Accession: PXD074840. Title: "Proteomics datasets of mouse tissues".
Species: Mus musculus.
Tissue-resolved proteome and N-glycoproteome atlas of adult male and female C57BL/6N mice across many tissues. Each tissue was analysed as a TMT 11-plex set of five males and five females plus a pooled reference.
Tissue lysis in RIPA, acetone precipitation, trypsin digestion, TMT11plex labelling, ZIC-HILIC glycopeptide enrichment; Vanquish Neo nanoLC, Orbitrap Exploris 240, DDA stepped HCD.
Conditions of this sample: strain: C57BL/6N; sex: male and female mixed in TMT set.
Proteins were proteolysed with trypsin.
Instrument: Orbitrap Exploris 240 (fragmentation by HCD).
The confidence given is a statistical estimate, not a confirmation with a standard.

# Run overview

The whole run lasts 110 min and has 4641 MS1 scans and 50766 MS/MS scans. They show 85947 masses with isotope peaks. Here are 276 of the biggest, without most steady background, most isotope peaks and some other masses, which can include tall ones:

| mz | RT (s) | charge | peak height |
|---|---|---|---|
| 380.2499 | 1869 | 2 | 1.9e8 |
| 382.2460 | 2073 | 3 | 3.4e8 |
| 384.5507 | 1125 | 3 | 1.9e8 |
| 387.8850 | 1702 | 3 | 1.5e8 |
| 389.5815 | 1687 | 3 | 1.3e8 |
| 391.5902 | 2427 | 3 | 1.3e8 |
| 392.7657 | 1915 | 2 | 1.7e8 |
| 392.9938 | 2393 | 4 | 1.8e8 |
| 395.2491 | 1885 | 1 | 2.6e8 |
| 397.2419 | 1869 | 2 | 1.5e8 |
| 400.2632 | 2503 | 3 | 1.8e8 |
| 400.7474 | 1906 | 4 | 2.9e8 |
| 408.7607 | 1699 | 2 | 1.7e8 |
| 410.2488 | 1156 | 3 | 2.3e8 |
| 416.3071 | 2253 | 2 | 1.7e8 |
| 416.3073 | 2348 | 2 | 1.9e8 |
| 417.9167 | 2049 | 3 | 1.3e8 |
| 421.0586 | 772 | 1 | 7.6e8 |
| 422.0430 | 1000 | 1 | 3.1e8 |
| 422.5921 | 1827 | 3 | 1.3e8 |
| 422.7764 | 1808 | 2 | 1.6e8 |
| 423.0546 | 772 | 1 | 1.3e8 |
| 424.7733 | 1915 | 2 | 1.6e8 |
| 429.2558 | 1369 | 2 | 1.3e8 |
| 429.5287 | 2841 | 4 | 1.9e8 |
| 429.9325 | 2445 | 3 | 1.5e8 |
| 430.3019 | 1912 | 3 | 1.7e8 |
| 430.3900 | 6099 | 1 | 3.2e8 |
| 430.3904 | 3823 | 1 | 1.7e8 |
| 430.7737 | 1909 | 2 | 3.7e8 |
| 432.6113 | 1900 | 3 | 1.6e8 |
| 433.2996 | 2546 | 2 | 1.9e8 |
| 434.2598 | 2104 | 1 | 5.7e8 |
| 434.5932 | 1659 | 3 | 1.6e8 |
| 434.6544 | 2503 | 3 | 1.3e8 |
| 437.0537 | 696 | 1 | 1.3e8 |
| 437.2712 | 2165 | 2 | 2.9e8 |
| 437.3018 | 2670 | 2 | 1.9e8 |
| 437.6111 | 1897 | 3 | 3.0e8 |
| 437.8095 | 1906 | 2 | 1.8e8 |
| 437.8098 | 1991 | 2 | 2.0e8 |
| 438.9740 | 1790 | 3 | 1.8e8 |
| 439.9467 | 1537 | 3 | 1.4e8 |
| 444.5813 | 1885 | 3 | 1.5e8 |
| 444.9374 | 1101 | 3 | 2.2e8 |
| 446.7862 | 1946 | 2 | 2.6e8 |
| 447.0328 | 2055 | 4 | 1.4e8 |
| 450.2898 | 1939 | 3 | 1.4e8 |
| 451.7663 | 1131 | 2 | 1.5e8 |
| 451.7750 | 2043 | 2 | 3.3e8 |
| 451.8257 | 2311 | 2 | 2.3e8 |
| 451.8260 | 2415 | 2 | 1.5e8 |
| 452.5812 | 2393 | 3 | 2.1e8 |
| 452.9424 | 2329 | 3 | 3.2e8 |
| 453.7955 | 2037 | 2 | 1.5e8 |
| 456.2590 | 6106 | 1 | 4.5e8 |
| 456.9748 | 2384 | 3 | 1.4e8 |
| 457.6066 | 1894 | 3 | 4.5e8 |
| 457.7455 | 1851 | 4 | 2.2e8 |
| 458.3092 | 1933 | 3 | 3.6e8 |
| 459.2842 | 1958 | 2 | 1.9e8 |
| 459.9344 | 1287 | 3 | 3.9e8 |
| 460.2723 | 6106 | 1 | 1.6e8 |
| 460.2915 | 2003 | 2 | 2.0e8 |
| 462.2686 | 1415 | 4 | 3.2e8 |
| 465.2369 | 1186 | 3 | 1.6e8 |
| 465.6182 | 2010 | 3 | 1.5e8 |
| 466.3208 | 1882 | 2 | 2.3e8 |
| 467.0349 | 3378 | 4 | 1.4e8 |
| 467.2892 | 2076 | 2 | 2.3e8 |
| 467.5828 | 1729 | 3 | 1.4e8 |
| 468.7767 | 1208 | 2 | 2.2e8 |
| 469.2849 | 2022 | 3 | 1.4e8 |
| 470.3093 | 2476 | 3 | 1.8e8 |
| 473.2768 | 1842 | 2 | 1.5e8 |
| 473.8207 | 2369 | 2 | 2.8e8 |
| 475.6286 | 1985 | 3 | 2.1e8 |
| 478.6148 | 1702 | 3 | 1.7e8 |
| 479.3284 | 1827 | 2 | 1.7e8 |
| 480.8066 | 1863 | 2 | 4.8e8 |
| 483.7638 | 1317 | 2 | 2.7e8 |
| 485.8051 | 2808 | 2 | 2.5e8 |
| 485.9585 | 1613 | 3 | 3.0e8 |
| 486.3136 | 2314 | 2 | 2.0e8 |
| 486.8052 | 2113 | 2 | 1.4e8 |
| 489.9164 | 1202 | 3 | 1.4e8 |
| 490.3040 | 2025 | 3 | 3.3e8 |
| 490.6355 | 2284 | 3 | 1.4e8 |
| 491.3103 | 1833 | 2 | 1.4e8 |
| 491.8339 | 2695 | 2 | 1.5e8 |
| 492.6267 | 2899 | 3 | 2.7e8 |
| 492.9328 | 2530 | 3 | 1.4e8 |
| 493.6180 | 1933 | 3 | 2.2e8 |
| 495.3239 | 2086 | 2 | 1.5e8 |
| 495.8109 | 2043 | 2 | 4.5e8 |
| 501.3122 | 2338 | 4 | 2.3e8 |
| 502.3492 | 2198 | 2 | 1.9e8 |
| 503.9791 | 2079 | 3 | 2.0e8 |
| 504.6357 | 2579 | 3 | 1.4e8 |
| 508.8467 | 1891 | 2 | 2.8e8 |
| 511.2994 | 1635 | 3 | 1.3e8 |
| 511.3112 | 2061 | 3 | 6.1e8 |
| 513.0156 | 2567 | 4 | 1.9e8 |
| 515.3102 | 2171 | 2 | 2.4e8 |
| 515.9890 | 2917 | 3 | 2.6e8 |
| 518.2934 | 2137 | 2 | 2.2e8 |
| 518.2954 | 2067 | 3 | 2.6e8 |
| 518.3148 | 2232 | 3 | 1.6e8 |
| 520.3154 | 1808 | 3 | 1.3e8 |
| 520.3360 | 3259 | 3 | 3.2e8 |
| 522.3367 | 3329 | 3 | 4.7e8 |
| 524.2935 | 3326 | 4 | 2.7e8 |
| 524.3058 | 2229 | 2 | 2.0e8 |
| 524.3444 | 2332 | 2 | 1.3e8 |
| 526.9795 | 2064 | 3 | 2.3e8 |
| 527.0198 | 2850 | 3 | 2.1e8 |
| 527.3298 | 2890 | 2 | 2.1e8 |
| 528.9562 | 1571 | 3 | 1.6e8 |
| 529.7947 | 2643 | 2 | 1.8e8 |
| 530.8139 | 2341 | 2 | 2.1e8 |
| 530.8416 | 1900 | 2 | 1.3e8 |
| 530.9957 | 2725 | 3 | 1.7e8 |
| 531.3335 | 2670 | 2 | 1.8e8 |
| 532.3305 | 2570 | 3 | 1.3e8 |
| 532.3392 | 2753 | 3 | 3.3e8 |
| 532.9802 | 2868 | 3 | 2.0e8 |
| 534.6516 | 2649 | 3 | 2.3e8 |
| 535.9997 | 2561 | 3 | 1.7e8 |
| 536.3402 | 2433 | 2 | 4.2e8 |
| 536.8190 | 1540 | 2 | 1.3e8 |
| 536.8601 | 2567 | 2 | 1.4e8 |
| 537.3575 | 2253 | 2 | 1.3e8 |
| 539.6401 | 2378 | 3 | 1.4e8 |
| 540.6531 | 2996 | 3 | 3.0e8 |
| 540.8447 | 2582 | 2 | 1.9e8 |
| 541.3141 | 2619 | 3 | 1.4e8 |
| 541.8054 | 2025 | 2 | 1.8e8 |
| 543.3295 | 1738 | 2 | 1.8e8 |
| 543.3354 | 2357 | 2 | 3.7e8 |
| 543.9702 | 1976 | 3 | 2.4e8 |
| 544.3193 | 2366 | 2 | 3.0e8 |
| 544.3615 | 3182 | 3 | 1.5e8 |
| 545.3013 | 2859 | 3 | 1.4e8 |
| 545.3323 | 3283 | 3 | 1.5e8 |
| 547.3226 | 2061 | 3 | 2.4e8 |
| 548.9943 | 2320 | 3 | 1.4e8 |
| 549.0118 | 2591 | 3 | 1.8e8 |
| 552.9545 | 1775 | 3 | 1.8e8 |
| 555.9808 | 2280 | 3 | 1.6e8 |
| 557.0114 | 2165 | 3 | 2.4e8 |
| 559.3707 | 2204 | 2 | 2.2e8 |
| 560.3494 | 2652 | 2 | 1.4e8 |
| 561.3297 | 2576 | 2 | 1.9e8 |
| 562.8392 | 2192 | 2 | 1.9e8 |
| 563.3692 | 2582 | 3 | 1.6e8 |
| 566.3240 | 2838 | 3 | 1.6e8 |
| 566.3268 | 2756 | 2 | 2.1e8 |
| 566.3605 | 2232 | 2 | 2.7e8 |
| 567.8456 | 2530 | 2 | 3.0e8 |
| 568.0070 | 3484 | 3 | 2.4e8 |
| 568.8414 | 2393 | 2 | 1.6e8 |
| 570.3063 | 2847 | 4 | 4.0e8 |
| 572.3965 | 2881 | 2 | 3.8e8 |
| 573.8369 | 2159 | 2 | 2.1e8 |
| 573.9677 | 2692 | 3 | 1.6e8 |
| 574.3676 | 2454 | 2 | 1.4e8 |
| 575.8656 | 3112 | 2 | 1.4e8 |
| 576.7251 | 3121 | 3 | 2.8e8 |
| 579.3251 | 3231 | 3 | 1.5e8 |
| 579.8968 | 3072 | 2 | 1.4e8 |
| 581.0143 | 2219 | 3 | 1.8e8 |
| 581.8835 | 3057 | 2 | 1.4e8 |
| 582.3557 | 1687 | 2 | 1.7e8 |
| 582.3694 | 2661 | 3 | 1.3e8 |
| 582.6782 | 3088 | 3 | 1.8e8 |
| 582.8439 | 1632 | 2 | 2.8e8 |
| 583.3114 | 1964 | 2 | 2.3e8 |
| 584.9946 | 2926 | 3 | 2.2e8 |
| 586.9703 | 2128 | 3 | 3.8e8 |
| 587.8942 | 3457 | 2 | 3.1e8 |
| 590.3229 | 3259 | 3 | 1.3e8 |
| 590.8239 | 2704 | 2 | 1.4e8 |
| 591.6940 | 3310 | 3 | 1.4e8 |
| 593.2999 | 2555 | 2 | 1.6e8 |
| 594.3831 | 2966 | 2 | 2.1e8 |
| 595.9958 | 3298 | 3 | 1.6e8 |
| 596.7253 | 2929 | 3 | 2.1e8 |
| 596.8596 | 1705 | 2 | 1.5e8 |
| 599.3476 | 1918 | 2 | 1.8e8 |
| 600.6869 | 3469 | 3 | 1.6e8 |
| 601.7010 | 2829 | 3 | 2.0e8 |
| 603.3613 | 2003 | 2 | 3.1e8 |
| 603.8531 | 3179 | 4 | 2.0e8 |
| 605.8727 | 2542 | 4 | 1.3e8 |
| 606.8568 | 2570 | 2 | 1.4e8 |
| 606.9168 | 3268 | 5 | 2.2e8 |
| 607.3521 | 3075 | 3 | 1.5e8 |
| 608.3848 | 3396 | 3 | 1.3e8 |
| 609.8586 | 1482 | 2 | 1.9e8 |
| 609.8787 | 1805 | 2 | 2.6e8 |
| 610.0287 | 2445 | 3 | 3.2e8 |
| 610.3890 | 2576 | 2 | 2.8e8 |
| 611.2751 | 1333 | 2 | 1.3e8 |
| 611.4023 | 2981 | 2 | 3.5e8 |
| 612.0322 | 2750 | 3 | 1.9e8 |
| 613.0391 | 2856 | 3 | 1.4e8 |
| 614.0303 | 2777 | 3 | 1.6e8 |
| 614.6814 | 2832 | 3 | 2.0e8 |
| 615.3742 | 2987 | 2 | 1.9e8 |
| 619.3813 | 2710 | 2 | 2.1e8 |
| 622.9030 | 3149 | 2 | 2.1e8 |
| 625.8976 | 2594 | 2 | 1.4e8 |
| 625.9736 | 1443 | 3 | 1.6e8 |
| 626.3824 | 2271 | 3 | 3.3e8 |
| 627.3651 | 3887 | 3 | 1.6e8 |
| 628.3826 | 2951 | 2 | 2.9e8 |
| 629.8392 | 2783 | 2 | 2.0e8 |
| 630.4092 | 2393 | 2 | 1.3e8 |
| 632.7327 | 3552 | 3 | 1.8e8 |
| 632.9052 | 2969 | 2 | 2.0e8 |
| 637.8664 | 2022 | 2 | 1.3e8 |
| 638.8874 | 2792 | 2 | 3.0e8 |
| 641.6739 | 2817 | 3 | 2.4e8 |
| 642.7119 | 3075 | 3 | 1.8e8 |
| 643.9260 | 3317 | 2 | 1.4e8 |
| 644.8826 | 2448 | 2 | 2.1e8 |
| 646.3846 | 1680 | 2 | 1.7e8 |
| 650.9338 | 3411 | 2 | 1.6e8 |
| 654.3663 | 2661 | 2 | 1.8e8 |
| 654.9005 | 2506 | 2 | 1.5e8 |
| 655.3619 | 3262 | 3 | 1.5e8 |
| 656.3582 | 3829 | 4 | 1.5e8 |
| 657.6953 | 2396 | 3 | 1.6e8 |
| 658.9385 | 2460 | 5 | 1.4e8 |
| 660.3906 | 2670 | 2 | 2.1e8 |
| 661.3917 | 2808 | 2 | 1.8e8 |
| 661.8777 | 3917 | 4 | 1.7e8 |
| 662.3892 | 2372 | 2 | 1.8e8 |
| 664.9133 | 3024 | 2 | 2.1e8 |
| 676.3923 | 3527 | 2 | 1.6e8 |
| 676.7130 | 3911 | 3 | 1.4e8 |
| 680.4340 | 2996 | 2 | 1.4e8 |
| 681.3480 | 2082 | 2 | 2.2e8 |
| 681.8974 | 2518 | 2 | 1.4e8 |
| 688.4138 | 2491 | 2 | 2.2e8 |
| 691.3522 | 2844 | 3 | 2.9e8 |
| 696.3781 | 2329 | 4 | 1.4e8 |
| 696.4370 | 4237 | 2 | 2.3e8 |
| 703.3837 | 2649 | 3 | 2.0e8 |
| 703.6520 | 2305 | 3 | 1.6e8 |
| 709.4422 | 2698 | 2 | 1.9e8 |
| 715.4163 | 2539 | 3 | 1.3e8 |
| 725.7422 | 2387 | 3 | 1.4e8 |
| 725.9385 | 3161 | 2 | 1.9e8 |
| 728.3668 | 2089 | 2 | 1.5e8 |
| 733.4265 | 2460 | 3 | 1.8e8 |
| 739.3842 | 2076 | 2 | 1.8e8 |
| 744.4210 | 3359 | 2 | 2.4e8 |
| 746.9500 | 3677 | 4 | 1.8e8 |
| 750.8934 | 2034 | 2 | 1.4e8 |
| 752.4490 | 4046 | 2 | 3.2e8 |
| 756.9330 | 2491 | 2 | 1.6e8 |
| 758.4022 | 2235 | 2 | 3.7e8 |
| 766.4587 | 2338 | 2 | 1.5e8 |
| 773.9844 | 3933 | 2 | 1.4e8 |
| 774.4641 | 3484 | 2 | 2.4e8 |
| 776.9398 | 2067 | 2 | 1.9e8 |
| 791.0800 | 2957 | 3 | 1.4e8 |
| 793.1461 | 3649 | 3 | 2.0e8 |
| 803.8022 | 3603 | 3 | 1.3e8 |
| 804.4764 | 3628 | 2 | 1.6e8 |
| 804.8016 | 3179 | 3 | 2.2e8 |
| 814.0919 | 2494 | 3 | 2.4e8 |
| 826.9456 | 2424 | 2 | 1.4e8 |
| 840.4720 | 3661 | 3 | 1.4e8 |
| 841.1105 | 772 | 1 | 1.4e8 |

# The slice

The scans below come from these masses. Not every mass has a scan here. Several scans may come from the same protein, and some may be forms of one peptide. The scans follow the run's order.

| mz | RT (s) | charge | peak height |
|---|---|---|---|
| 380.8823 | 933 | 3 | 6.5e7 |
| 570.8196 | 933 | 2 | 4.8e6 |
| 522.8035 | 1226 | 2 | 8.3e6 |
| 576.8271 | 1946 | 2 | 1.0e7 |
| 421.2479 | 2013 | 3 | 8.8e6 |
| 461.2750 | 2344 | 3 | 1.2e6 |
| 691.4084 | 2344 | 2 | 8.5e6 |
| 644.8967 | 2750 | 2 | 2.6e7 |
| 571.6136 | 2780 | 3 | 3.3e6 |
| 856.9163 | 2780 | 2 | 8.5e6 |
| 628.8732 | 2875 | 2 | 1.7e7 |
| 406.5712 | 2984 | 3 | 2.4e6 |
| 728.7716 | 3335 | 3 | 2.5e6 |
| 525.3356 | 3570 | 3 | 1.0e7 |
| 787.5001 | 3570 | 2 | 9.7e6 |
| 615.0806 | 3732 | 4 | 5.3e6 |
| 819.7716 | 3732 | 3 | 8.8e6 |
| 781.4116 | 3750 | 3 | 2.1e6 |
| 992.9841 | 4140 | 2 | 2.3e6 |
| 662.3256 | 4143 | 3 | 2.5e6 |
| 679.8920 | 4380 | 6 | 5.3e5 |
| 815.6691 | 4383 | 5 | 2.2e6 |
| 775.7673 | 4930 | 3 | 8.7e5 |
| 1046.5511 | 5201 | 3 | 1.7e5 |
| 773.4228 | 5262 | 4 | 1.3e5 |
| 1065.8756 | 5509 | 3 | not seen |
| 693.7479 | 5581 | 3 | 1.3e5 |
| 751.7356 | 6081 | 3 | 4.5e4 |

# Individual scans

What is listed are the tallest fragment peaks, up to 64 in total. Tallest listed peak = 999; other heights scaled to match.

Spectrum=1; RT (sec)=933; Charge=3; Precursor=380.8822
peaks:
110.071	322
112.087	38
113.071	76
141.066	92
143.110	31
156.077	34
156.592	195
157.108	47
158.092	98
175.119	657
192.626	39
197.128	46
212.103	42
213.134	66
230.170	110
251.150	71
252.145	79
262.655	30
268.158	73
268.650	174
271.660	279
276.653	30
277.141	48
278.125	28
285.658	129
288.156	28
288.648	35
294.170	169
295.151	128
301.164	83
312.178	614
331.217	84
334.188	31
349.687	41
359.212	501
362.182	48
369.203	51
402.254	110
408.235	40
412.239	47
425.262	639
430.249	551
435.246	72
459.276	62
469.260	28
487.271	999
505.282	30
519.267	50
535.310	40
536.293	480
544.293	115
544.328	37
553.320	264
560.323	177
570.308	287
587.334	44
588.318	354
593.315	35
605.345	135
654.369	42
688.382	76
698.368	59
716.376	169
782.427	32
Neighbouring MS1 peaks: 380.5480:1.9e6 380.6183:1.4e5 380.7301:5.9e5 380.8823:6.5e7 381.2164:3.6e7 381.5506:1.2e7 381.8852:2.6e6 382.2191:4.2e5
Peak identities: immonium H at 110.071; immonium R-NH3 at 112.087; y2^2 at 156.592; y1-H2O at 157.108; y1-NH3 at 158.092; y1 at 175.119; y3^2 at 213.134; intact tag at 230.170; LH internal at 251.150; y4-NH3^2 at 268.650; y2-NH3 at 295.151; y2 at 312.178; a1 at 331.217; b1 at 359.212; a2 at 402.254; y3-NH3 at 408.235; b2-H2O at 412.239; y3 at 425.262; b2 at 430.249; a3 at 459.276; b3-H2O at 469.260; b3 at 487.271; y4-H2O at 535.310; y4-NH3 at 536.293; y4 at 553.320; a4 at 560.323; b4-H2O at 570.308; b4 at 588.318; y5 at 654.369; a5 at 688.382; b5-H2O at 698.368; b5 at 716.376; y7 at 782.427
First choice: [+229.1629]-EAGTQLHR, very high

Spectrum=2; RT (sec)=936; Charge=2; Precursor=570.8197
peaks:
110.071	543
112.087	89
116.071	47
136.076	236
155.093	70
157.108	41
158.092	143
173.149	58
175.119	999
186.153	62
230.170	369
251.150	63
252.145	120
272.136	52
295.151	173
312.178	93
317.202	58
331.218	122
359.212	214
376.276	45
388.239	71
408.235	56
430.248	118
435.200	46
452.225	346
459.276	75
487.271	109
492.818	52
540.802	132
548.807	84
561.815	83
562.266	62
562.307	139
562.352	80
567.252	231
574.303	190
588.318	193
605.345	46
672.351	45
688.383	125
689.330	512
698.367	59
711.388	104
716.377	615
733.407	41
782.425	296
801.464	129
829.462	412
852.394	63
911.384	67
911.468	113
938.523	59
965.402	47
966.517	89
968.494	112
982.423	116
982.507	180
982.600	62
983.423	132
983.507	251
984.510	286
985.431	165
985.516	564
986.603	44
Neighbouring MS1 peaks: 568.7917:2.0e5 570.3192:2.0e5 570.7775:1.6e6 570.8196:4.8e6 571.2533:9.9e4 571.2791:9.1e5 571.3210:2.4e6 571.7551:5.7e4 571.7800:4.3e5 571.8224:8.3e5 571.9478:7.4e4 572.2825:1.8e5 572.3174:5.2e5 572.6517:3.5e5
The same neutral mass as scan 1, at another charge and at about the same time. Shared peaks include that scan's b1, b2, b3, b4, b5, y1, y2 and y7.
Peak identities: immonium H at 110.071; immonium R-NH3 at 112.087; y1-H2O at 157.108; y1-NH3 at 158.092; y1 at 175.119; intact tag at 230.170; LH internal at 251.150; y2-NH3 at 295.151; y2 at 312.178; a1 at 331.218; b1 at 359.212; y3-NH3 at 408.235; b2 at 430.248; a3 at 459.276; b3 at 487.271; precursor-H2O^2 at 561.815; precursor-NH3^2 at 562.307; b4 at 588.318; a5 at 688.383; b5-H2O at 698.367; y6 at 711.388; b5 at 716.377; y7 at 782.425; a6 at 801.464; b6 at 829.462; a7 at 938.523; b7 at 966.517
First choice: [+229.1629]-EAGTQLHR, very high

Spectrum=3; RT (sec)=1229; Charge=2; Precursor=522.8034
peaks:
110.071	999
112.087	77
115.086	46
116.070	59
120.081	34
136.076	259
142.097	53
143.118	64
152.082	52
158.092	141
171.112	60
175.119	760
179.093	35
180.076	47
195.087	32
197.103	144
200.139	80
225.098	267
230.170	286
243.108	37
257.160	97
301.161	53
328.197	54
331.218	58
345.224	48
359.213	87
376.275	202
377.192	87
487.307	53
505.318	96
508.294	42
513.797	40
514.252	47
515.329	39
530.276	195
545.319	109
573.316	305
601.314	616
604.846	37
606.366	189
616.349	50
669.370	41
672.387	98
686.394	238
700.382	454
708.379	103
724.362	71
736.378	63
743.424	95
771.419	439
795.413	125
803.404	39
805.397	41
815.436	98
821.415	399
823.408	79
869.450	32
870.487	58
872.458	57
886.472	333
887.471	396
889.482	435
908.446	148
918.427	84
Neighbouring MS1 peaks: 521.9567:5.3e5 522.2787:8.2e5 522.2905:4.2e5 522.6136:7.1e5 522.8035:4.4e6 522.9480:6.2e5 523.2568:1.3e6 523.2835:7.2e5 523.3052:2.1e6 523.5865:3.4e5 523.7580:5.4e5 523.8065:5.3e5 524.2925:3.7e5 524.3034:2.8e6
Peak identities: immonium R-NH3 at 112.087; y1-NH3 at 158.092; y1 at 175.119; intact tag at 230.170; GNA internal at 243.108; y2-NH3 at 257.160; y3-NH3 at 328.197; a1 at 331.218; y3 at 345.224; b1 at 359.213; precursor-H2O^2 at 513.797; y5 at 515.329; b3 at 530.276; a4 at 573.316; b4 at 601.314; y7-NH3 at 669.370; a5 at 672.387; y7 at 686.394; b5 at 700.382; a6 at 743.424; b6 at 771.419; b7 at 870.487
First choice: [+229.1629]-EGNAVAVR, very high

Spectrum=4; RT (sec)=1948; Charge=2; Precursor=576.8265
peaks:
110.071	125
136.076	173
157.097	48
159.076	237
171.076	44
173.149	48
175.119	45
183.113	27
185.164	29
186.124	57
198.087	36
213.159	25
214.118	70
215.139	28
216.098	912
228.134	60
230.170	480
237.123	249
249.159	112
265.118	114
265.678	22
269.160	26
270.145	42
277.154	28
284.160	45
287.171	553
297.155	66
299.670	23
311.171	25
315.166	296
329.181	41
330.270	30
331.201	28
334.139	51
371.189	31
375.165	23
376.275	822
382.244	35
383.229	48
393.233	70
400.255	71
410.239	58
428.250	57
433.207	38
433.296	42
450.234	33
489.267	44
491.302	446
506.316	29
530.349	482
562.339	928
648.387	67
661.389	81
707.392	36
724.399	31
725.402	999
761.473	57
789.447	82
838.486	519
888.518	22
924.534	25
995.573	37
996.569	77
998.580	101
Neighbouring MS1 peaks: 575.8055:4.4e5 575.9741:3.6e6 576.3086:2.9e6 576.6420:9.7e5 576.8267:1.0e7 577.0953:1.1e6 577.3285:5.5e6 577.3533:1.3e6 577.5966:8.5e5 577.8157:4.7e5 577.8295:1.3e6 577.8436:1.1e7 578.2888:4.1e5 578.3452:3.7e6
Peak identities: immonium Y at 136.076; GV internal at 157.097; b2 at 159.076; VL-CO internal at 185.164; b3-H2O at 198.087; VL internal at 213.159; GGV internal at 214.118; b3 at 216.098; intact tag at 230.170; LY-CO internal at 249.159; LY internal at 277.154; a4 at 287.171; b4-H2O at 297.155; b4 at 315.166; y1 at 376.275; a5 at 400.255; b5-H2O at 410.239; b5 at 428.250; y2 at 491.302; y3 at 562.339; y4-H2O at 707.392; y4 at 725.402; y5 at 838.486
First choice: TGGVLYADK[+229.1629], very high

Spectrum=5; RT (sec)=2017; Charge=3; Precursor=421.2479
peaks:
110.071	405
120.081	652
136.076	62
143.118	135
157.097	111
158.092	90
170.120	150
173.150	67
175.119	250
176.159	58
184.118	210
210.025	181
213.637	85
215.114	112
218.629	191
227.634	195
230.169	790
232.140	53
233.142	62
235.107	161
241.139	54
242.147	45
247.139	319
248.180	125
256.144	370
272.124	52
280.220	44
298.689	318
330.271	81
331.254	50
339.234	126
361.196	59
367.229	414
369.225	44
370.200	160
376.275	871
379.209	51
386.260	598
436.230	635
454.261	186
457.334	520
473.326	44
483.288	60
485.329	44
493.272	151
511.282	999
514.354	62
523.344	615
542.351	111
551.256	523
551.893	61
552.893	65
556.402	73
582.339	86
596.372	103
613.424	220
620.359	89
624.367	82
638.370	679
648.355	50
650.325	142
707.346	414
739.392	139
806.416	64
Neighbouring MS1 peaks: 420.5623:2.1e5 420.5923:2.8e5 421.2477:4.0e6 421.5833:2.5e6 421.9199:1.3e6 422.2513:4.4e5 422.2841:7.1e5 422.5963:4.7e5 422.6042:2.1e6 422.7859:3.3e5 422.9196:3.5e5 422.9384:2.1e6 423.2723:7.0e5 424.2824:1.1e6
Peak identities: immonium H at 110.071; immonium F at 120.081; b1^2 at 184.118; b2-H2O^2 at 218.629; b2^2 at 227.634; intact tag at 230.169; b3-H2O^2 at 247.139; b3^2 at 256.144; a1 at 339.234; b5-H2O^2 at 361.196; b1 at 367.229; b5^2 at 370.200; y1 at 376.275; b2 at 454.261; a3 at 483.288; b3-H2O at 493.272; b3 at 511.282; y2 at 523.344; a4 at 596.372; y3-H2O at 620.359; b4 at 624.367; y3 at 638.370; b5 at 739.392
First choice: [+229.1629]-HSGIDFK[+229.1629], very high

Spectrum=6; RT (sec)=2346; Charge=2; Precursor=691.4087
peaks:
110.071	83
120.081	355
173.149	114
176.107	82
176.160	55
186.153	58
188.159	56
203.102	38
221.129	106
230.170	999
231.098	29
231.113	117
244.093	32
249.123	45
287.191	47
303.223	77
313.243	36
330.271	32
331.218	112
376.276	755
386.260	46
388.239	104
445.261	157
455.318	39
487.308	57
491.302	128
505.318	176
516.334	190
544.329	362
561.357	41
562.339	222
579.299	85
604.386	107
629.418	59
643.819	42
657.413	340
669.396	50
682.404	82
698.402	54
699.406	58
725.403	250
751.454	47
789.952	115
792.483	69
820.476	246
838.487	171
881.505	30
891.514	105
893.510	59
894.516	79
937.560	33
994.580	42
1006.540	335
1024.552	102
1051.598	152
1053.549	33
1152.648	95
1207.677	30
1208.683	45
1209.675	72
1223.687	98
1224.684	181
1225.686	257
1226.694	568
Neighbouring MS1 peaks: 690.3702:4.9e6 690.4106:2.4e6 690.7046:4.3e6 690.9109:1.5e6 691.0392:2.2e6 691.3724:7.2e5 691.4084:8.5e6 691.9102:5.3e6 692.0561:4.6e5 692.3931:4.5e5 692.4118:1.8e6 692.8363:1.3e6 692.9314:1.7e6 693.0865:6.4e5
Compared with scan 4, the neutral mass is about 229.16 Da heavier. Shared peaks include that scan's y1, y2, y3, y4 and y5. Shifted by that mass: that scan's b2 to 388.239, b3 to 445.261, b4 to 544.329, b5 to 657.413.
Peak identities: intact tag at 230.170; a1 at 303.223; b1 at 331.218; y1 at 376.276; b2 at 388.239; b3 at 445.261; y2 at 491.302; a4 at 516.334; b4 at 544.329; y3 at 562.339; a5 at 629.418; b5 at 657.413; precursor-H2O^2 at 682.404; y4 at 725.403; a6 at 792.483; b6 at 820.476; y5 at 838.487; b7 at 891.514; y6 at 937.560; y7 at 994.580; b8 at 1006.540; y8 at 1051.598
First choice: [+229.1629]-TGGVLYADK[+229.1629], very high

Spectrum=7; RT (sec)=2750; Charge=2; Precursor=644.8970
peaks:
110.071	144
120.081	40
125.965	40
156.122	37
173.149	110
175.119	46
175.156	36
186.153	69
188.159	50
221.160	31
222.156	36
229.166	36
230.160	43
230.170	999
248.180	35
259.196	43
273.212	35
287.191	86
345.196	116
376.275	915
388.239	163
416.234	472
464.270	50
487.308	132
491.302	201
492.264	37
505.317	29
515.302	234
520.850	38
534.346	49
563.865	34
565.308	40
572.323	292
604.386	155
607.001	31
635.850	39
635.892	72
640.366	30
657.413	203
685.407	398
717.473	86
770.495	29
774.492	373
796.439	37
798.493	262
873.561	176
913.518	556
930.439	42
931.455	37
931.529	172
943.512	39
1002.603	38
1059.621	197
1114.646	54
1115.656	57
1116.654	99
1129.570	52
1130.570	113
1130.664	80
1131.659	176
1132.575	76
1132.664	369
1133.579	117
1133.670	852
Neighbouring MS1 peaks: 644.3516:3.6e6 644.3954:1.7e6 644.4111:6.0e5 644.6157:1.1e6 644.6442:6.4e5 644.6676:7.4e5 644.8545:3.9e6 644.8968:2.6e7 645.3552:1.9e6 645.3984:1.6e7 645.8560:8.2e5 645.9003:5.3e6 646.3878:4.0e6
Peak identities: intact tag at 230.170; a1 at 259.196; b1 at 287.191; y1 at 376.275; a2 at 388.239; b2 at 416.234; a3 at 487.308; y2 at 491.302; b3 at 515.302; b4 at 572.323; y3 at 604.386; precursor-H2O^2 at 635.892; a5 at 657.413; b5 at 685.407; y4 at 717.473; a6 at 770.495; y5 at 774.492; b6 at 798.493; y6 at 873.561; b7 at 913.518; y7 at 1002.603
First choice: [+229.1629]-GEVGLLDK[+229.1629], very high

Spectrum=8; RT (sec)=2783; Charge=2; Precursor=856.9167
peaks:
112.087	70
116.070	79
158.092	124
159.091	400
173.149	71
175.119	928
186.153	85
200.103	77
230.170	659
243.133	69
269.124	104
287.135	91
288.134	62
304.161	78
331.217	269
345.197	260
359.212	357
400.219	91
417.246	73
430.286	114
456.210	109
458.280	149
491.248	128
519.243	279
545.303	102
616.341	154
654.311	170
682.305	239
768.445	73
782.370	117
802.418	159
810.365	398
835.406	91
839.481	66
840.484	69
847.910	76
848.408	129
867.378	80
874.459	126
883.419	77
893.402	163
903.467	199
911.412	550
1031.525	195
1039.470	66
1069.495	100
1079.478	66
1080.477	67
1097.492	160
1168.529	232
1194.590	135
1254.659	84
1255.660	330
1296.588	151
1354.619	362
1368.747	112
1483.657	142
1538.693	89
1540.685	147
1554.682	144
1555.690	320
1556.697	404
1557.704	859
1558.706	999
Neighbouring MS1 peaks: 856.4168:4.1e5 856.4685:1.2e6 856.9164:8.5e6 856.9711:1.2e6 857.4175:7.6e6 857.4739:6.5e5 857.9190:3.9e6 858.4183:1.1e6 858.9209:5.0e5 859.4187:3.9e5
Peak identities: immonium R-NH3 at 112.087; y1-NH3 at 158.092; immonium W at 159.091; y1 at 175.119; AQ internal at 200.103; intact tag at 230.170; LE internal at 243.133; y2-NH3 at 287.135; TW internal at 288.134; y2 at 304.161; a1 at 331.217; b1 at 359.212; y3-NH3 at 400.219; y3 at 417.246; a2 at 491.248; b2 at 519.243; y4 at 545.303; y5 at 616.341; a3 at 654.311; b3 at 682.305; a4 at 782.370; y6 at 802.418; b4 at 810.365; precursor-H2O^2 at 847.910; precursor-NH3^2 at 848.408; a5 at 883.419; b5-H2O at 893.402; y7 at 903.467; b5 at 911.412; y8 at 1031.525; a6 at 1069.495; b6-H2O at 1079.478; b6-H2O iso1 at 1080.477; b6 at 1097.492; b7 at 1168.529; y9 at 1194.590; b8 at 1296.588; y10 at 1354.619
First choice: [+229.1629]-EC[+57.0215]YQTWAQLER, very high

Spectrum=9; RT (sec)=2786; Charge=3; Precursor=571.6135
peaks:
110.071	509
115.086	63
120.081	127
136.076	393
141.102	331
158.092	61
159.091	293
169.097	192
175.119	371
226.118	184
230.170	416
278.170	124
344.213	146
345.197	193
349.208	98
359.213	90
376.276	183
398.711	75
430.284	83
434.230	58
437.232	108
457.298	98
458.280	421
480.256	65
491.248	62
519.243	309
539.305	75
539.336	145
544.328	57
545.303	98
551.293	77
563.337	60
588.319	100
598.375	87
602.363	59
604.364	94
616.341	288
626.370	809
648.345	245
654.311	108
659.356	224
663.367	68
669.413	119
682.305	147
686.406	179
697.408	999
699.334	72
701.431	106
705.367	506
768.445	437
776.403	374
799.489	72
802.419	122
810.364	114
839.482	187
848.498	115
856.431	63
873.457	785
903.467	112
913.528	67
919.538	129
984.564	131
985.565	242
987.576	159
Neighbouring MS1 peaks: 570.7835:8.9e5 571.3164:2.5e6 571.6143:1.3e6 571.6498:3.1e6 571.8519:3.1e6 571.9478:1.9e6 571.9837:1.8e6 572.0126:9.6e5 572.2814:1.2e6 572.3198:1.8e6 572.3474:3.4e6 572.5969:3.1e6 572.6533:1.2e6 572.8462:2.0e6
The same neutral mass as scan 8, in a different charge state and at about the same time. Shared peaks include scan 8's b2, b3, b4, y1, y4, y5, y6 and y7.
Peak identities: immonium Y at 136.076; y1-NH3 at 158.092; immonium W at 159.091; y1 at 175.119; intact tag at 230.170; b1 at 359.213; a2 at 491.248; b2 at 519.243; y4 at 545.303; y5 at 616.341; a3 at 654.311; b3 at 682.305; y6 at 802.419; b4 at 810.364; y7 at 903.467
First choice: [+229.1629]-EC[+57.0215]YQTWAQLER, very high

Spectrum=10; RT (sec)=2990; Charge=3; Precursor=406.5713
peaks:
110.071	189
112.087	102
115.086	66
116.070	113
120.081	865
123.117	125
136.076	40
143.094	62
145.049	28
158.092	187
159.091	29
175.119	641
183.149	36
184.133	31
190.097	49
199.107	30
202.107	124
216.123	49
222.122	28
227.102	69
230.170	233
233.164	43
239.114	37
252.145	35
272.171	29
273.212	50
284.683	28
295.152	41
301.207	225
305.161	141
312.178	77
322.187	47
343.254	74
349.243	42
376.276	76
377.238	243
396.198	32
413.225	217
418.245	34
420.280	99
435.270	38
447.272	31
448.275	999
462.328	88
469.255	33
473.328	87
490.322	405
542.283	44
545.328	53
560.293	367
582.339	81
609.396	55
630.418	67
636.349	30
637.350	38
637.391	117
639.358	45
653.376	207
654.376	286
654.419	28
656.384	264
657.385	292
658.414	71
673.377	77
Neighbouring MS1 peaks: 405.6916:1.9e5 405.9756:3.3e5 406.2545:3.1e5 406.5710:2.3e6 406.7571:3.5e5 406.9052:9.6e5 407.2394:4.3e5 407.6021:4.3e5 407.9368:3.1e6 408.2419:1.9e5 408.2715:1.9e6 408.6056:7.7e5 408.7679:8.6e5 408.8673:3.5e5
Peak identities: immonium H at 110.071; immonium R-NH3 at 112.087; immonium F at 120.081; y1-NH3 at 158.092; y1 at 175.119; intact tag at 230.170; TH internal at 239.114; a1 at 273.212; y2-NH3 at 295.152; b1 at 301.207; y2 at 312.178; y3-NH3 at 396.198; y3 at 413.225; a2 at 420.280; b2 at 448.275; y4-H2O at 542.283; b3 at 545.328; y4 at 560.293; a4 at 630.418; b4 at 658.414; y5 at 673.377
First choice: [+229.1629]-AFPLFTHR, very high

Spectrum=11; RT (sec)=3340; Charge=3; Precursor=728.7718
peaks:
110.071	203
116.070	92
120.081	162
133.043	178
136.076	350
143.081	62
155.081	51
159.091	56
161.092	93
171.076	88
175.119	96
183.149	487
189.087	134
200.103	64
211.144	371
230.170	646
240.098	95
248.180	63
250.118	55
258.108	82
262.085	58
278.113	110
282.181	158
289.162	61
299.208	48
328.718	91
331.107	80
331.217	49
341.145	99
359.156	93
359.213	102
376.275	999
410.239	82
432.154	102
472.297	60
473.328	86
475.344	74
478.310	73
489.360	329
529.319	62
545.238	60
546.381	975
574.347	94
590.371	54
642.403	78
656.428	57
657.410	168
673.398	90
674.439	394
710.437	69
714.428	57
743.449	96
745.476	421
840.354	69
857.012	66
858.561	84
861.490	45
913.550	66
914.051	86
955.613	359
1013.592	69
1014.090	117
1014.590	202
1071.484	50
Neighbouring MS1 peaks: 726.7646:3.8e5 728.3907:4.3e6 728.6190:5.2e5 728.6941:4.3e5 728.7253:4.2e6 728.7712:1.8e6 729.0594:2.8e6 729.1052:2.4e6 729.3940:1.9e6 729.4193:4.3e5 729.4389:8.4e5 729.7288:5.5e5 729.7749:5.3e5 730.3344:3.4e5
Peak identities: intact tag at 230.170; a1 at 331.217; b1 at 359.213; y1 at 376.275; b2 at 472.297; y2 at 489.360; b3 at 529.319; b4 at 642.403; b5 at 743.449; y13^2 at 857.012; y5 at 861.490; y14^2 at 913.550; y14^2 iso1 at 914.051
First choice: [+229.1629]-ELGITPTIIRDEQLK[+229.1629], very high

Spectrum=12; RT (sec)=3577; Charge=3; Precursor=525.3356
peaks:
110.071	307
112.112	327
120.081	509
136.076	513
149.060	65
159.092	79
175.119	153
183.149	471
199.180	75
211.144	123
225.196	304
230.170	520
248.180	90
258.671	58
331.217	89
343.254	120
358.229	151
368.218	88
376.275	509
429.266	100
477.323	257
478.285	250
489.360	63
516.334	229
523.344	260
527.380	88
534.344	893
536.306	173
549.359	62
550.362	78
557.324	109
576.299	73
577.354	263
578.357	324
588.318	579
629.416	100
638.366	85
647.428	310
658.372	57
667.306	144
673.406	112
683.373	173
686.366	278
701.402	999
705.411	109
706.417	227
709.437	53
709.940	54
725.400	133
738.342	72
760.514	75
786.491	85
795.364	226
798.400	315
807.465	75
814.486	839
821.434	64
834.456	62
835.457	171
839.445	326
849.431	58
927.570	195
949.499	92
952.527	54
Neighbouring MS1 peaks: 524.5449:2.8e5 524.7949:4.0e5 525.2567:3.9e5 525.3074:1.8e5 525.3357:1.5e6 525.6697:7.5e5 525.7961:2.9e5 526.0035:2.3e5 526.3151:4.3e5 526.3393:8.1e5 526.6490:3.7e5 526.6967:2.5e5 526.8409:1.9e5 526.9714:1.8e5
Peak identities: intact tag at 230.170; y3-H2O^2 at 258.671; b1 at 358.229; y1 at 376.275; y2 at 477.323; y3-H2O at 516.334; y3 at 534.344; y8-H2O^2 at 549.359; b3 at 588.318; y4-H2O at 629.416; y4 at 647.428; a4 at 673.406; b4 at 701.402; y5 at 760.514; a5 at 786.491; b5 at 814.486; b6 at 927.570
First choice: [+229.1629]-QTELLLLGTK[+229.1629], very high

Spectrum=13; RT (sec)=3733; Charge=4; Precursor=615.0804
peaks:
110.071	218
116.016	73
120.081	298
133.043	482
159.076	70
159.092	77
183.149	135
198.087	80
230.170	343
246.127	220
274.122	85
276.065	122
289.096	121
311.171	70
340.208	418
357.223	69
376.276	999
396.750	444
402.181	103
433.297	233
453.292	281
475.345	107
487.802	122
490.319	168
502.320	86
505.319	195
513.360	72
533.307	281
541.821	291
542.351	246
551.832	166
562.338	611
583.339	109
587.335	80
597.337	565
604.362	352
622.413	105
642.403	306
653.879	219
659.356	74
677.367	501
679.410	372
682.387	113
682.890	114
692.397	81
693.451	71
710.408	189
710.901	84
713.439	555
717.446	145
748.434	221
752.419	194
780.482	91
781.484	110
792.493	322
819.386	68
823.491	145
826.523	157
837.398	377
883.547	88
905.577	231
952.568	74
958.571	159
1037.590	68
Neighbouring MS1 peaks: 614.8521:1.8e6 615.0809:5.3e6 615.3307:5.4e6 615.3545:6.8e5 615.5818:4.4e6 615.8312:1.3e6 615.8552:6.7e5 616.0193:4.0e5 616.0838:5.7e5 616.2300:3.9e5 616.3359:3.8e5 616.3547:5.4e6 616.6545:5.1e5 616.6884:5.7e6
Peak identities: immonium H at 110.071; immonium C(cam) at 133.043; GT internal at 159.076; intact tag at 230.170; IC[+57.0215]-CO internal at 246.127; IC[+57.0215] internal at 274.122; C[+57.0215]D internal at 276.065; C[+57.0215]Q internal at 289.096; b4^2 at 340.208; y1 at 376.276; b5^2 at 396.750; IC[+57.0215]Q internal at 402.181; b6^2 at 453.292; y2 at 505.319; b7^2 at 533.307; b3 at 542.351; y3 at 562.338; b8^2 at 597.337; b9^2 at 653.879; y4-H2O at 659.356; y4 at 677.367; b4 at 679.410; b10^2 at 682.387; b10^2 iso1 at 682.890; b11^2 at 710.901; b12-H2O^2 at 752.419; b5 at 792.493; y5-H2O at 819.386; y5 at 837.398; b6 at 905.577
First choice: [+229.1629]-ALQHIIC[+57.0215]QLGGTVC[+57.0215]DGEK[+229.1629], very high

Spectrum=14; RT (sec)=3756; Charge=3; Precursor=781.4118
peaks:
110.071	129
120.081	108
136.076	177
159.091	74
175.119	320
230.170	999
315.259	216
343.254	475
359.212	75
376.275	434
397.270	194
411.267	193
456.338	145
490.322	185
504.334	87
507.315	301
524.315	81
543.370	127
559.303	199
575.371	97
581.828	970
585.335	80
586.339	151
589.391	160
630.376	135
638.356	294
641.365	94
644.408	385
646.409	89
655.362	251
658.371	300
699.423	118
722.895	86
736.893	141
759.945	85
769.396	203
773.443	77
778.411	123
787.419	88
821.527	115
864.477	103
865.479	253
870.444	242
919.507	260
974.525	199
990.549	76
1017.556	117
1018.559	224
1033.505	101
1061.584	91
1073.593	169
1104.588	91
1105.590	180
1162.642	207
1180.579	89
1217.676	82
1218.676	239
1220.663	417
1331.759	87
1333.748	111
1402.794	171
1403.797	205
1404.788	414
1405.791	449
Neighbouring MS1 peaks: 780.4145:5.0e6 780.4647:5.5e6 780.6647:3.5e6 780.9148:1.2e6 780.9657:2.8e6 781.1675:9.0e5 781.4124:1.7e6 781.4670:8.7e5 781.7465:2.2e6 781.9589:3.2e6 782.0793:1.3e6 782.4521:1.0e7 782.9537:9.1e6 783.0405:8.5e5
Peak identities: immonium F at 120.081; immonium Y at 136.076; intact tag at 230.170; y1 at 376.275; b3^2 at 411.267; y2 at 507.315; b5^2 at 524.315; b6^2 at 581.828; y3 at 638.356; b7^2 at 655.362; b8^2 at 736.893; y4 at 769.396; b9-H2O^2 at 778.411; b9^2 at 787.419; b3 at 821.527; y5 at 870.444; y6 at 1033.505; b6 at 1162.642; y7 at 1180.579
First choice: [+229.1629]-K[+229.1629]AYPEDFYTMMMK[+229.1629], very high

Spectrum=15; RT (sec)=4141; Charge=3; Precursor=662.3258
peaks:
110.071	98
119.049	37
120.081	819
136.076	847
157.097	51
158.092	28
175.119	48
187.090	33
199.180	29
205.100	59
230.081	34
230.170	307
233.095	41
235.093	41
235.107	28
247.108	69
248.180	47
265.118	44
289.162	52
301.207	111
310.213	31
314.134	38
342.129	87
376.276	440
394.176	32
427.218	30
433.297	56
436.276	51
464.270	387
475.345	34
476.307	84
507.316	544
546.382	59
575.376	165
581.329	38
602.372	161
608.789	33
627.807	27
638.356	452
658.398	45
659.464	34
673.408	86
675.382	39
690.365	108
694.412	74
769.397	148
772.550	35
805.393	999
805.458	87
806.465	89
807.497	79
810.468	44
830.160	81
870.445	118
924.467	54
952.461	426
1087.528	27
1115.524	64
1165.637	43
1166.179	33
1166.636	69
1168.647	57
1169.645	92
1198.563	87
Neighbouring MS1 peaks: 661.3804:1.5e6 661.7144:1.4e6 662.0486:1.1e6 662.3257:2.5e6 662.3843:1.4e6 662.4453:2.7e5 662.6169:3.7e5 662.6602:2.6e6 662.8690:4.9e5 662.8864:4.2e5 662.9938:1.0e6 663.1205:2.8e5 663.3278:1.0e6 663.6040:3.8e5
Against scan 14, the neutral mass is about 357.26 Da lighter. The peaks in common include scan 14's y1, y2, y3, y4 and y5. Shifted by that mass: scan 14's b3 to 464.270 (b2 here), b6 to 805.393 (b5 here).
Peak identities: immonium F at 120.081; immonium Y at 136.076; TM-CO internal at 205.100; intact tag at 230.170; TM internal at 233.095; YT-H2O internal at 247.108; YT internal at 265.118; b1 at 301.207; PED internal at 342.129; y1 at 376.276; a2 at 436.276; b2 at 464.270; y2 at 507.316; y3 at 638.356; b4 at 690.365; y4 at 769.397; b5 at 805.393; y5 at 870.445; a6 at 924.467; b6 at 952.461; a7 at 1087.528; b7 at 1115.524; b8-H2O at 1198.563
First choice: [+229.1629]-AYPEDFYTMMMK[+229.1629], very high
Probable second peptide in the scan: [+229.1629]-GFFLLVEGGR, 2+, precursor 662.39. Ions: y1 at 175.119; y3 at 289.162; b3 at 581.329; b4 at 694.412; b5 at 807.497

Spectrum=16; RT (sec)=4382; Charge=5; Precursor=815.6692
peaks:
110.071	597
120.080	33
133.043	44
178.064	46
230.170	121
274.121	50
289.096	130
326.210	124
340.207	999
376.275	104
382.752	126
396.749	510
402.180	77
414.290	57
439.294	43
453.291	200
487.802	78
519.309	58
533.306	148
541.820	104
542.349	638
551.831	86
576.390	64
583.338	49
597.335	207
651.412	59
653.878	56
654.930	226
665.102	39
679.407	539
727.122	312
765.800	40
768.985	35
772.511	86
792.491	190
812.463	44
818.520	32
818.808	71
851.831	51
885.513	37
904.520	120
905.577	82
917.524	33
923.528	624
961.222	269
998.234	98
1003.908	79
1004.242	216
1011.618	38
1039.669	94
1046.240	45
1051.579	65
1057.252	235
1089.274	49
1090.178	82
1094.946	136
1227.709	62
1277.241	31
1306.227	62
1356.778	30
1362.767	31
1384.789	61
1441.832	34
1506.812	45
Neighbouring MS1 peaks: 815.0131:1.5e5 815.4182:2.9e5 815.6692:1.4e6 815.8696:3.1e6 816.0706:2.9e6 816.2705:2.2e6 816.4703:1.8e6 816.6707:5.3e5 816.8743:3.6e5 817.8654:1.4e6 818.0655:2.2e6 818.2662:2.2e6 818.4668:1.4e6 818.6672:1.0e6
Compared with scan 13, the neutral mass is about 1617.02 Da heavier. Shared peaks include that scan's b5, b5^2, b6, b6^2, b7^2, b8^2, b9^2 and y1.
Peak identities: immonium H at 110.071; immonium C(cam) at 133.043; intact tag at 230.170; IC[+57.0215] internal at 274.121; C[+57.0215]Q internal at 289.096; b4^2 at 340.207; y1 at 376.275; b5^2 at 396.749; IC[+57.0215]Q internal at 402.180; b2 at 414.290; b6^2 at 453.291; b7^2 at 533.306; b3 at 542.349; y3 at 576.390; b8^2 at 597.335; a4 at 651.412; b9^2 at 653.878; y10^2 at 654.930; y14^3 at 665.102; b4 at 679.407; y16^3 at 727.122; y12^2 at 768.985; y5 at 772.511; b5 at 792.491; y13^2 at 818.520; y18^3 at 818.808; y19^3 at 851.831; y20^3 at 885.513; y21^3 at 904.520; b6 at 905.577; y22^3 at 923.528; y23^3 at 961.222; y24^3 at 1003.908; y24^3 iso1 at 1004.242; y8 at 1039.669; y25^3 at 1057.252; y16^2 at 1090.178; y26^3 at 1094.946; y18^2 at 1227.709; y19^2 at 1277.241; y22^2 at 1384.789
First choice: [+229.1629]-ALQHIIC[+57.0215]QLGGTVC[+57.0215]DGEK[+229.1629]VVEIRPGLPVTVK[+229.1629], very high

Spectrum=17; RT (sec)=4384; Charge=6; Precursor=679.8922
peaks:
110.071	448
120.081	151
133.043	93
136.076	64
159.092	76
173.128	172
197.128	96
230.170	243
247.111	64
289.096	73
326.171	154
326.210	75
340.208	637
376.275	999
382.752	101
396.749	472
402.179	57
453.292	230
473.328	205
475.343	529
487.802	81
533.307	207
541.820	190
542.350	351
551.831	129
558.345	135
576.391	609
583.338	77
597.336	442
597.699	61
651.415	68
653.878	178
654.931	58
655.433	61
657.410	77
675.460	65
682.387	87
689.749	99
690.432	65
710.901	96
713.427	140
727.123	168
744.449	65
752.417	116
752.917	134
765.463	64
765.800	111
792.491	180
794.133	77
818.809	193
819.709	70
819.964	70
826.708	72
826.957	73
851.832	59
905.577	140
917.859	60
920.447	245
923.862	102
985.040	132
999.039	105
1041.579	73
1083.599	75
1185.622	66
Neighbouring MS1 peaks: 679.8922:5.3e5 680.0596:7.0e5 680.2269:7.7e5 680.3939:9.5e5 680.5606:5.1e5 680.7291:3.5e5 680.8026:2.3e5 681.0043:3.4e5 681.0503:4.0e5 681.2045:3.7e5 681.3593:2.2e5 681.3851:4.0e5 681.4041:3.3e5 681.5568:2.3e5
The same neutral mass as scan 16, in a different charge state and at about the same time. The peaks in common include scan 16's b8^2, b9^2, y1, y3, y10^2, y16^3, y18^3 and y19^3.
Peak identities: immonium H at 110.071; immonium C(cam) at 133.043; PV internal at 197.128; intact tag at 230.170; C[+57.0215]Q internal at 289.096; b4^2 at 340.208; y1 at 376.275; b5^2 at 396.749; IC[+57.0215]Q internal at 402.179; b6^2 at 453.292; y2 at 475.343; b7^2 at 533.307; b3 at 542.350; y3 at 576.391; b8^2 at 597.336; b9^2 at 653.878; y10^2 at 654.931; y10^2 iso1 at 655.433; y4 at 675.460; b10^2 at 682.387; b11^2 at 710.901; y16^3 at 727.123; b12-H2O^2 at 752.417; b12-NH3^2 at 752.917; y17^3 at 765.463; y17^3 iso1 at 765.800; b5 at 792.491; y18^3 at 818.809; y19^3 at 851.832; b6 at 905.577
First choice: [+229.1629]-ALQHIIC[+57.0215]QLGGTVC[+57.0215]DGEK[+229.1629]VVEIRPGLPVTVK[+229.1629], very high

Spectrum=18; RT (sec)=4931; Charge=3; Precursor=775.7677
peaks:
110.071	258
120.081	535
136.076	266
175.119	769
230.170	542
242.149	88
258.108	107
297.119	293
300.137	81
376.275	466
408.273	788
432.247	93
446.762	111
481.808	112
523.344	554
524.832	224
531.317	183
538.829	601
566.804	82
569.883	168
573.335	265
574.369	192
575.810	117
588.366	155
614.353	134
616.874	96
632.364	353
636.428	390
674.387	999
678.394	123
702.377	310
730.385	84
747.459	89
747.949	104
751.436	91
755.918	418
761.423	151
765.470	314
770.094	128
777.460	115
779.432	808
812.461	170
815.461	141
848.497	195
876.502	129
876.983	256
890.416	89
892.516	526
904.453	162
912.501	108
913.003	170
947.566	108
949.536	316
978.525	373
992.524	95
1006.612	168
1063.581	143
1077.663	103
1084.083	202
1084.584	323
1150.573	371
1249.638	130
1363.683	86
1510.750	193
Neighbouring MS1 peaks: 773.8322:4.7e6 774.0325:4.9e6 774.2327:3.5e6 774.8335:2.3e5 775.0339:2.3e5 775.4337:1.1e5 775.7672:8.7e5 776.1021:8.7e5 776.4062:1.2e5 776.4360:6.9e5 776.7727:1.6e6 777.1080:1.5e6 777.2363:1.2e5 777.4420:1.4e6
Peak identities: immonium F at 120.081; immonium Y at 136.076; y1 at 175.119; intact tag at 230.170; b3^2 at 408.273; b4^2 at 481.808; b5^2 at 538.829; y5 at 573.335; b6^2 at 588.366; b7^2 at 616.874; b8^2 at 674.387; y6 at 702.377; b9^2 at 755.918; precursor-NH3^3 at 770.094; b10^2 at 812.461; y7 at 815.461; b11^2 at 876.983; b12^2 at 912.501; b12^2 iso1 at 913.003; y8 at 978.525; y10 at 1150.573; y11 at 1249.638; y12 at 1363.683; y13 at 1510.750
First choice: [+229.1629]-LK[+229.1629]DFNVGDYIEAVLDR, very high

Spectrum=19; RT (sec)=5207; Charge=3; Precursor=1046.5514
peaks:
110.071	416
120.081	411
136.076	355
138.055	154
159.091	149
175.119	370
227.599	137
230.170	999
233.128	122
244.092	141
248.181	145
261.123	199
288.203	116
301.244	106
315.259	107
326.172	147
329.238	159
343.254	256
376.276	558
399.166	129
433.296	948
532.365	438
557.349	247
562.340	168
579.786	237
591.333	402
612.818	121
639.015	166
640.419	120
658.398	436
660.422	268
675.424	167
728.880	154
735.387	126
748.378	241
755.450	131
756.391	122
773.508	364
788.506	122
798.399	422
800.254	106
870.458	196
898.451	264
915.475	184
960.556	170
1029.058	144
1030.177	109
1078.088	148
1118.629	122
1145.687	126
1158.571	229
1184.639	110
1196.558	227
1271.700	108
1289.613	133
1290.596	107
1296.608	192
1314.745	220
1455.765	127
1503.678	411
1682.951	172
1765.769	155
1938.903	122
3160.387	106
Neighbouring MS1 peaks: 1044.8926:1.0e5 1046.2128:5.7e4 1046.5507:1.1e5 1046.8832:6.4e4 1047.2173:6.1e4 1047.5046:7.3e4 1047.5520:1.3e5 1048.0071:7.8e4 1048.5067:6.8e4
Peak identities: immonium F at 120.081; intact tag at 230.170; a1 at 315.259; b1 at 343.254; y1 at 376.276; y2 at 433.296; y3 at 532.365; b3 at 557.349; b4 at 658.398; y4 at 660.422; b5 at 755.450; y5 at 773.508; b6 at 915.475; b8 at 1158.571; b9 at 1289.613
First choice: [+229.1629]-IVDTPC[+57.0215]NEMNTDIFLEEIIQVGK[+229.1629] as its M+1 isotope, very high

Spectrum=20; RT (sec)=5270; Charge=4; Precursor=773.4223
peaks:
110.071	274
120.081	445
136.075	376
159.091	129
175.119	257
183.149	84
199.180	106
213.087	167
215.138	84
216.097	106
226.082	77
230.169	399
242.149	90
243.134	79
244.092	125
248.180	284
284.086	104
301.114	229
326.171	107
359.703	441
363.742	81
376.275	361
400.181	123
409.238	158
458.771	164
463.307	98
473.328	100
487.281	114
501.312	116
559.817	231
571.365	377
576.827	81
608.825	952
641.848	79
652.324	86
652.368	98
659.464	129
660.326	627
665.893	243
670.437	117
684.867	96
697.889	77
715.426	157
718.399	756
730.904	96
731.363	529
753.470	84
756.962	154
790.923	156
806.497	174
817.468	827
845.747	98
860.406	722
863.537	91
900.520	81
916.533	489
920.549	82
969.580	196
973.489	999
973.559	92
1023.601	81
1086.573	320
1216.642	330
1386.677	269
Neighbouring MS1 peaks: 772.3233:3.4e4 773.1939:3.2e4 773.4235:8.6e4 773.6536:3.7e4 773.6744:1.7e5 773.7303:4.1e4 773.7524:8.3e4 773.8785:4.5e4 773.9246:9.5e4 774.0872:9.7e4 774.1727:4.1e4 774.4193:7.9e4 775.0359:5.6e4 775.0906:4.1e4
Peak identities: -
First choice: unidentified

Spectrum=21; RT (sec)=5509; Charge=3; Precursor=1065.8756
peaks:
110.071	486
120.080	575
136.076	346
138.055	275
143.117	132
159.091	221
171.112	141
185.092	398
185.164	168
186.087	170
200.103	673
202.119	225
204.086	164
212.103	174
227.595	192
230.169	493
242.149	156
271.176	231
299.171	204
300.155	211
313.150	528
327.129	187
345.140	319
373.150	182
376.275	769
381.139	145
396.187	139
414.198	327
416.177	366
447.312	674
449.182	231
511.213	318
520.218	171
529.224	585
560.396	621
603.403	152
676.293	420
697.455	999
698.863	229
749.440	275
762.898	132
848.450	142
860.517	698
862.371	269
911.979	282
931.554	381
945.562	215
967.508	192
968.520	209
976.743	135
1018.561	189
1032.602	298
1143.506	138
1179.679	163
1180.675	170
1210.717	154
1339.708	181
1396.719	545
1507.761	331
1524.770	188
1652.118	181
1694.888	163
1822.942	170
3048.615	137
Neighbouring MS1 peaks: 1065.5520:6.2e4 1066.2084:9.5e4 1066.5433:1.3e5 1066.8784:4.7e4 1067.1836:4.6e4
Peak identities: immonium H at 110.071; immonium F at 120.080; immonium Y at 136.076; IG-CO internal at 143.117; immonium W at 159.091; IG internal at 171.112; b2 at 185.092; QG internal at 186.087; AQ internal at 200.103; intact tag at 230.169; IQ internal at 242.149; GIQ internal at 299.171; DAI internal at 300.155; b3 at 313.150; QTD-H2O internal at 327.129; QTD internal at 345.140; WDA internal at 373.150; y1 at 376.275; b4-H2O at 396.187; b4 at 414.198; AQTD internal at 416.177; y2 at 447.312; DFW internal at 449.182; b5-H2O at 511.213; FWDA internal at 520.218; b5 at 529.224; y3 at 560.396; b6 at 676.293; y4 at 697.455; y10^2 at 698.863; y11^2 at 762.898; y5 at 860.517; b7 at 862.371; y15^2 at 911.979; y6 at 931.554; y16^2 at 968.520; y7 at 1032.602; b10-H2O at 1143.506; y8 at 1179.679; y8 iso1 at 1180.675; y9 at 1339.708; y10 at 1396.719; y11-NH3 at 1507.761; y11 at 1524.770; y13 at 1694.888; y15 at 1822.942
First choice: [+42.0106]-AAQTDFWDAIVIGAGIQGC[+57.0215]FTAYHLAK[+229.1629], very high

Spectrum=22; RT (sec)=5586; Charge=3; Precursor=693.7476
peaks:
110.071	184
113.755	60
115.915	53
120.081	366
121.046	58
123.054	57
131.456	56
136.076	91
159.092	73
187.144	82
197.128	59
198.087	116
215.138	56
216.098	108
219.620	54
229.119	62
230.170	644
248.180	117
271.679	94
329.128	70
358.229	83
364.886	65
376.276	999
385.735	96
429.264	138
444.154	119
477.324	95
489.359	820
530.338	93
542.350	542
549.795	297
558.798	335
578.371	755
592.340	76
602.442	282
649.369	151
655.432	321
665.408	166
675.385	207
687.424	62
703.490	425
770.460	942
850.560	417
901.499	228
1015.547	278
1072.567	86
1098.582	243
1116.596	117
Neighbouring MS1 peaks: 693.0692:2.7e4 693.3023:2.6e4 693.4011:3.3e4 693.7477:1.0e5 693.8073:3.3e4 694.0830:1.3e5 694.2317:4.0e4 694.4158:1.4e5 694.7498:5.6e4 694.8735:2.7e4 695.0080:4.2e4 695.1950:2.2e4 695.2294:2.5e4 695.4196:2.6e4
Peak identities: immonium F at 120.081; TL-CO internal at 187.144; TL-H2O internal at 197.128; NT-H2O internal at 198.087; TL internal at 215.138; NT internal at 216.098; ID internal at 229.119; intact tag at 230.170; b1 at 358.229; y1 at 376.276; b2 at 429.264; y2 at 489.359; b3 at 542.350; y3 at 602.442; b4 at 655.432; y4 at 703.490; b5 at 770.460; y5 at 850.560; b6 at 901.499; b7 at 1015.547; b8-H2O at 1098.582; b8 at 1116.596
First choice: [+229.1629]-QALIDMNTLFTLLK[+229.1629], very high

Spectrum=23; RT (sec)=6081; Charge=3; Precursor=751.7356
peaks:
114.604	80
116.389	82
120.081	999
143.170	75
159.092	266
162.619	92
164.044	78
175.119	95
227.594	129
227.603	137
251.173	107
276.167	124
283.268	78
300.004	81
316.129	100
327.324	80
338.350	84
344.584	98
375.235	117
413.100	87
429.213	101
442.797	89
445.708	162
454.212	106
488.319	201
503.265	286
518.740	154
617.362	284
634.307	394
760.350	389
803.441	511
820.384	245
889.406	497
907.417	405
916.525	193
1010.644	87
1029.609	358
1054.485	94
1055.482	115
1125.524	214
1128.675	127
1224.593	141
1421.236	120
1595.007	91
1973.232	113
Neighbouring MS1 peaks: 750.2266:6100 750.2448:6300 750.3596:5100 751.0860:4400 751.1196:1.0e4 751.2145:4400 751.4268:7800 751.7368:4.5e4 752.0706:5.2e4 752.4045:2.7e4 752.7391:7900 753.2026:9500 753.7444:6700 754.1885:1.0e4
Peak identities: immonium F at 120.081; immonium W at 159.092; y1 at 175.119; y2 at 276.167; WE internal at 316.129; y3 at 375.235; LWE internal at 429.213; y4 at 488.319; b3 at 503.265; y5 at 617.362; b4 at 634.307; y6 at 803.441; b5 at 820.384; b6-H2O at 889.406; b6 at 907.417; y7 at 916.525; y8 at 1029.609; b7 at 1054.485; b7 iso1 at 1055.482; b8 at 1125.524; y9 at 1128.675; b9 at 1224.593
First choice: [+229.1629]-SADMWSFAVLLWELVTR, very high

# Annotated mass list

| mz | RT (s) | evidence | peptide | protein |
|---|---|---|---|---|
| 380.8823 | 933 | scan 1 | [+229.1629]-EAGTQLHR | Pipox |
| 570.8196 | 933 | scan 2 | [+229.1629]-EAGTQLHR | Pipox |
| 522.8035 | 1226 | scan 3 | [+229.1629]-EGNAVAVR | Ilk |
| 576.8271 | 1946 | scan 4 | TGGVLYADK[+229.1629] | Pipox |
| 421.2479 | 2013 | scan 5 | [+229.1629]-HSGIDFK[+229.1629] | Ilk |
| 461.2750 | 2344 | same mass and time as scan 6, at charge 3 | [+229.1629]-TGGVLYADK[+229.1629] | Pipox |
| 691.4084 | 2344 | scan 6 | [+229.1629]-TGGVLYADK[+229.1629] | Pipox |
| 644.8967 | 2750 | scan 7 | [+229.1629]-GEVGLLDK[+229.1629] | Pipox |
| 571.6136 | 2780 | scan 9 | [+229.1629]-EC[+57.0215]YQTWAQLER | Pipox |
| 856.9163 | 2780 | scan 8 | [+229.1629]-EC[+57.0215]YQTWAQLER | Pipox |
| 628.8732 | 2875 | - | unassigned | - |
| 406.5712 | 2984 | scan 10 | [+229.1629]-AFPLFTHR | Npepl1 |
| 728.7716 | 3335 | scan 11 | [+229.1629]-ELGITPTIIRDEQLK[+229.1629] | Npepl1 |
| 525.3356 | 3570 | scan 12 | [+229.1629]-QTELLLLGTK[+229.1629] | Pipox |
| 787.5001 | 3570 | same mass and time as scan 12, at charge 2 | [+229.1629]-QTELLLLGTK[+229.1629] | Pipox |
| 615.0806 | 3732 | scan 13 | [+229.1629]-ALQHIIC[+57.0215]QLGGTVC[+57.0215]DGEK[+229.1629] | Pipox |
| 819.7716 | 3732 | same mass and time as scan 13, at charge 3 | [+229.1629]-ALQHIIC[+57.0215]QLGGTVC[+57.0215]DGEK[+229.1629] | Pipox |
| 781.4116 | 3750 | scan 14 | [+229.1629]-K[+229.1629]AYPEDFYTMMMK[+229.1629] | Pipox |
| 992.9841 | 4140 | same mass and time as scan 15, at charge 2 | [+229.1629]-AYPEDFYTMMMK[+229.1629] | Pipox |
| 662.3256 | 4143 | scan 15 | [+229.1629]-AYPEDFYTMMMK[+229.1629] | Pipox |
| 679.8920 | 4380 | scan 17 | [+229.1629]-ALQHIIC[+57.0215]QLGGTVC[+57.0215]DGEK[+229.1629]VVEIRPGLPVTVK[+229.1629] | Pipox |
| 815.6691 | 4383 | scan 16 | [+229.1629]-ALQHIIC[+57.0215]QLGGTVC[+57.0215]DGEK[+229.1629]VVEIRPGLPVTVK[+229.1629] | Pipox |
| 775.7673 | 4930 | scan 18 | [+229.1629]-LK[+229.1629]DFNVGDYIEAVLDR | Pygb |
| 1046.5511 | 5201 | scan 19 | [+229.1629]-IVDTPC[+57.0215]NEMNTDIFLEEIIQVGK[+229.1629] as its M+1 isotope | Npepl1 |
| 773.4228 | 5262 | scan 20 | unassigned | - |
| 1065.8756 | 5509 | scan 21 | [+42.0106]-AAQTDFWDAIVIGAGIQGC[+57.0215]FTAYHLAK[+229.1629] | Pipox |
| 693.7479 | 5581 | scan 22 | [+229.1629]-QALIDMNTLFTLLK[+229.1629] | Abcb7 |
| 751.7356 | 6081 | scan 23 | [+229.1629]-SADMWSFAVLLWELVTR | Ilk |

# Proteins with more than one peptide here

- Scans 1, 2, 4, 6, 7, 8, 9, 12, 13, 14, 15, 16, 17 and 21: 10 peptides of Peroxisomal sarcosine oxidase (Pipox, Q9D826). These scans cover residues 2-28, 57-98, 137-153 and 157-187 of its 390 residues.
- Scans 3, 5 and 23: 3 peptides of Scaffold protein ILK (Ilk, O55222). These scans cover residues 10-17, 185-191 and 372-388 of its 452 residues.
- Scans 10, 11 and 19: 3 peptides of Probable aminopeptidase NPEPL1 (Npepl1, Q6NSR8). These scans cover residues 130-137 and 184-221 of its 524 residues.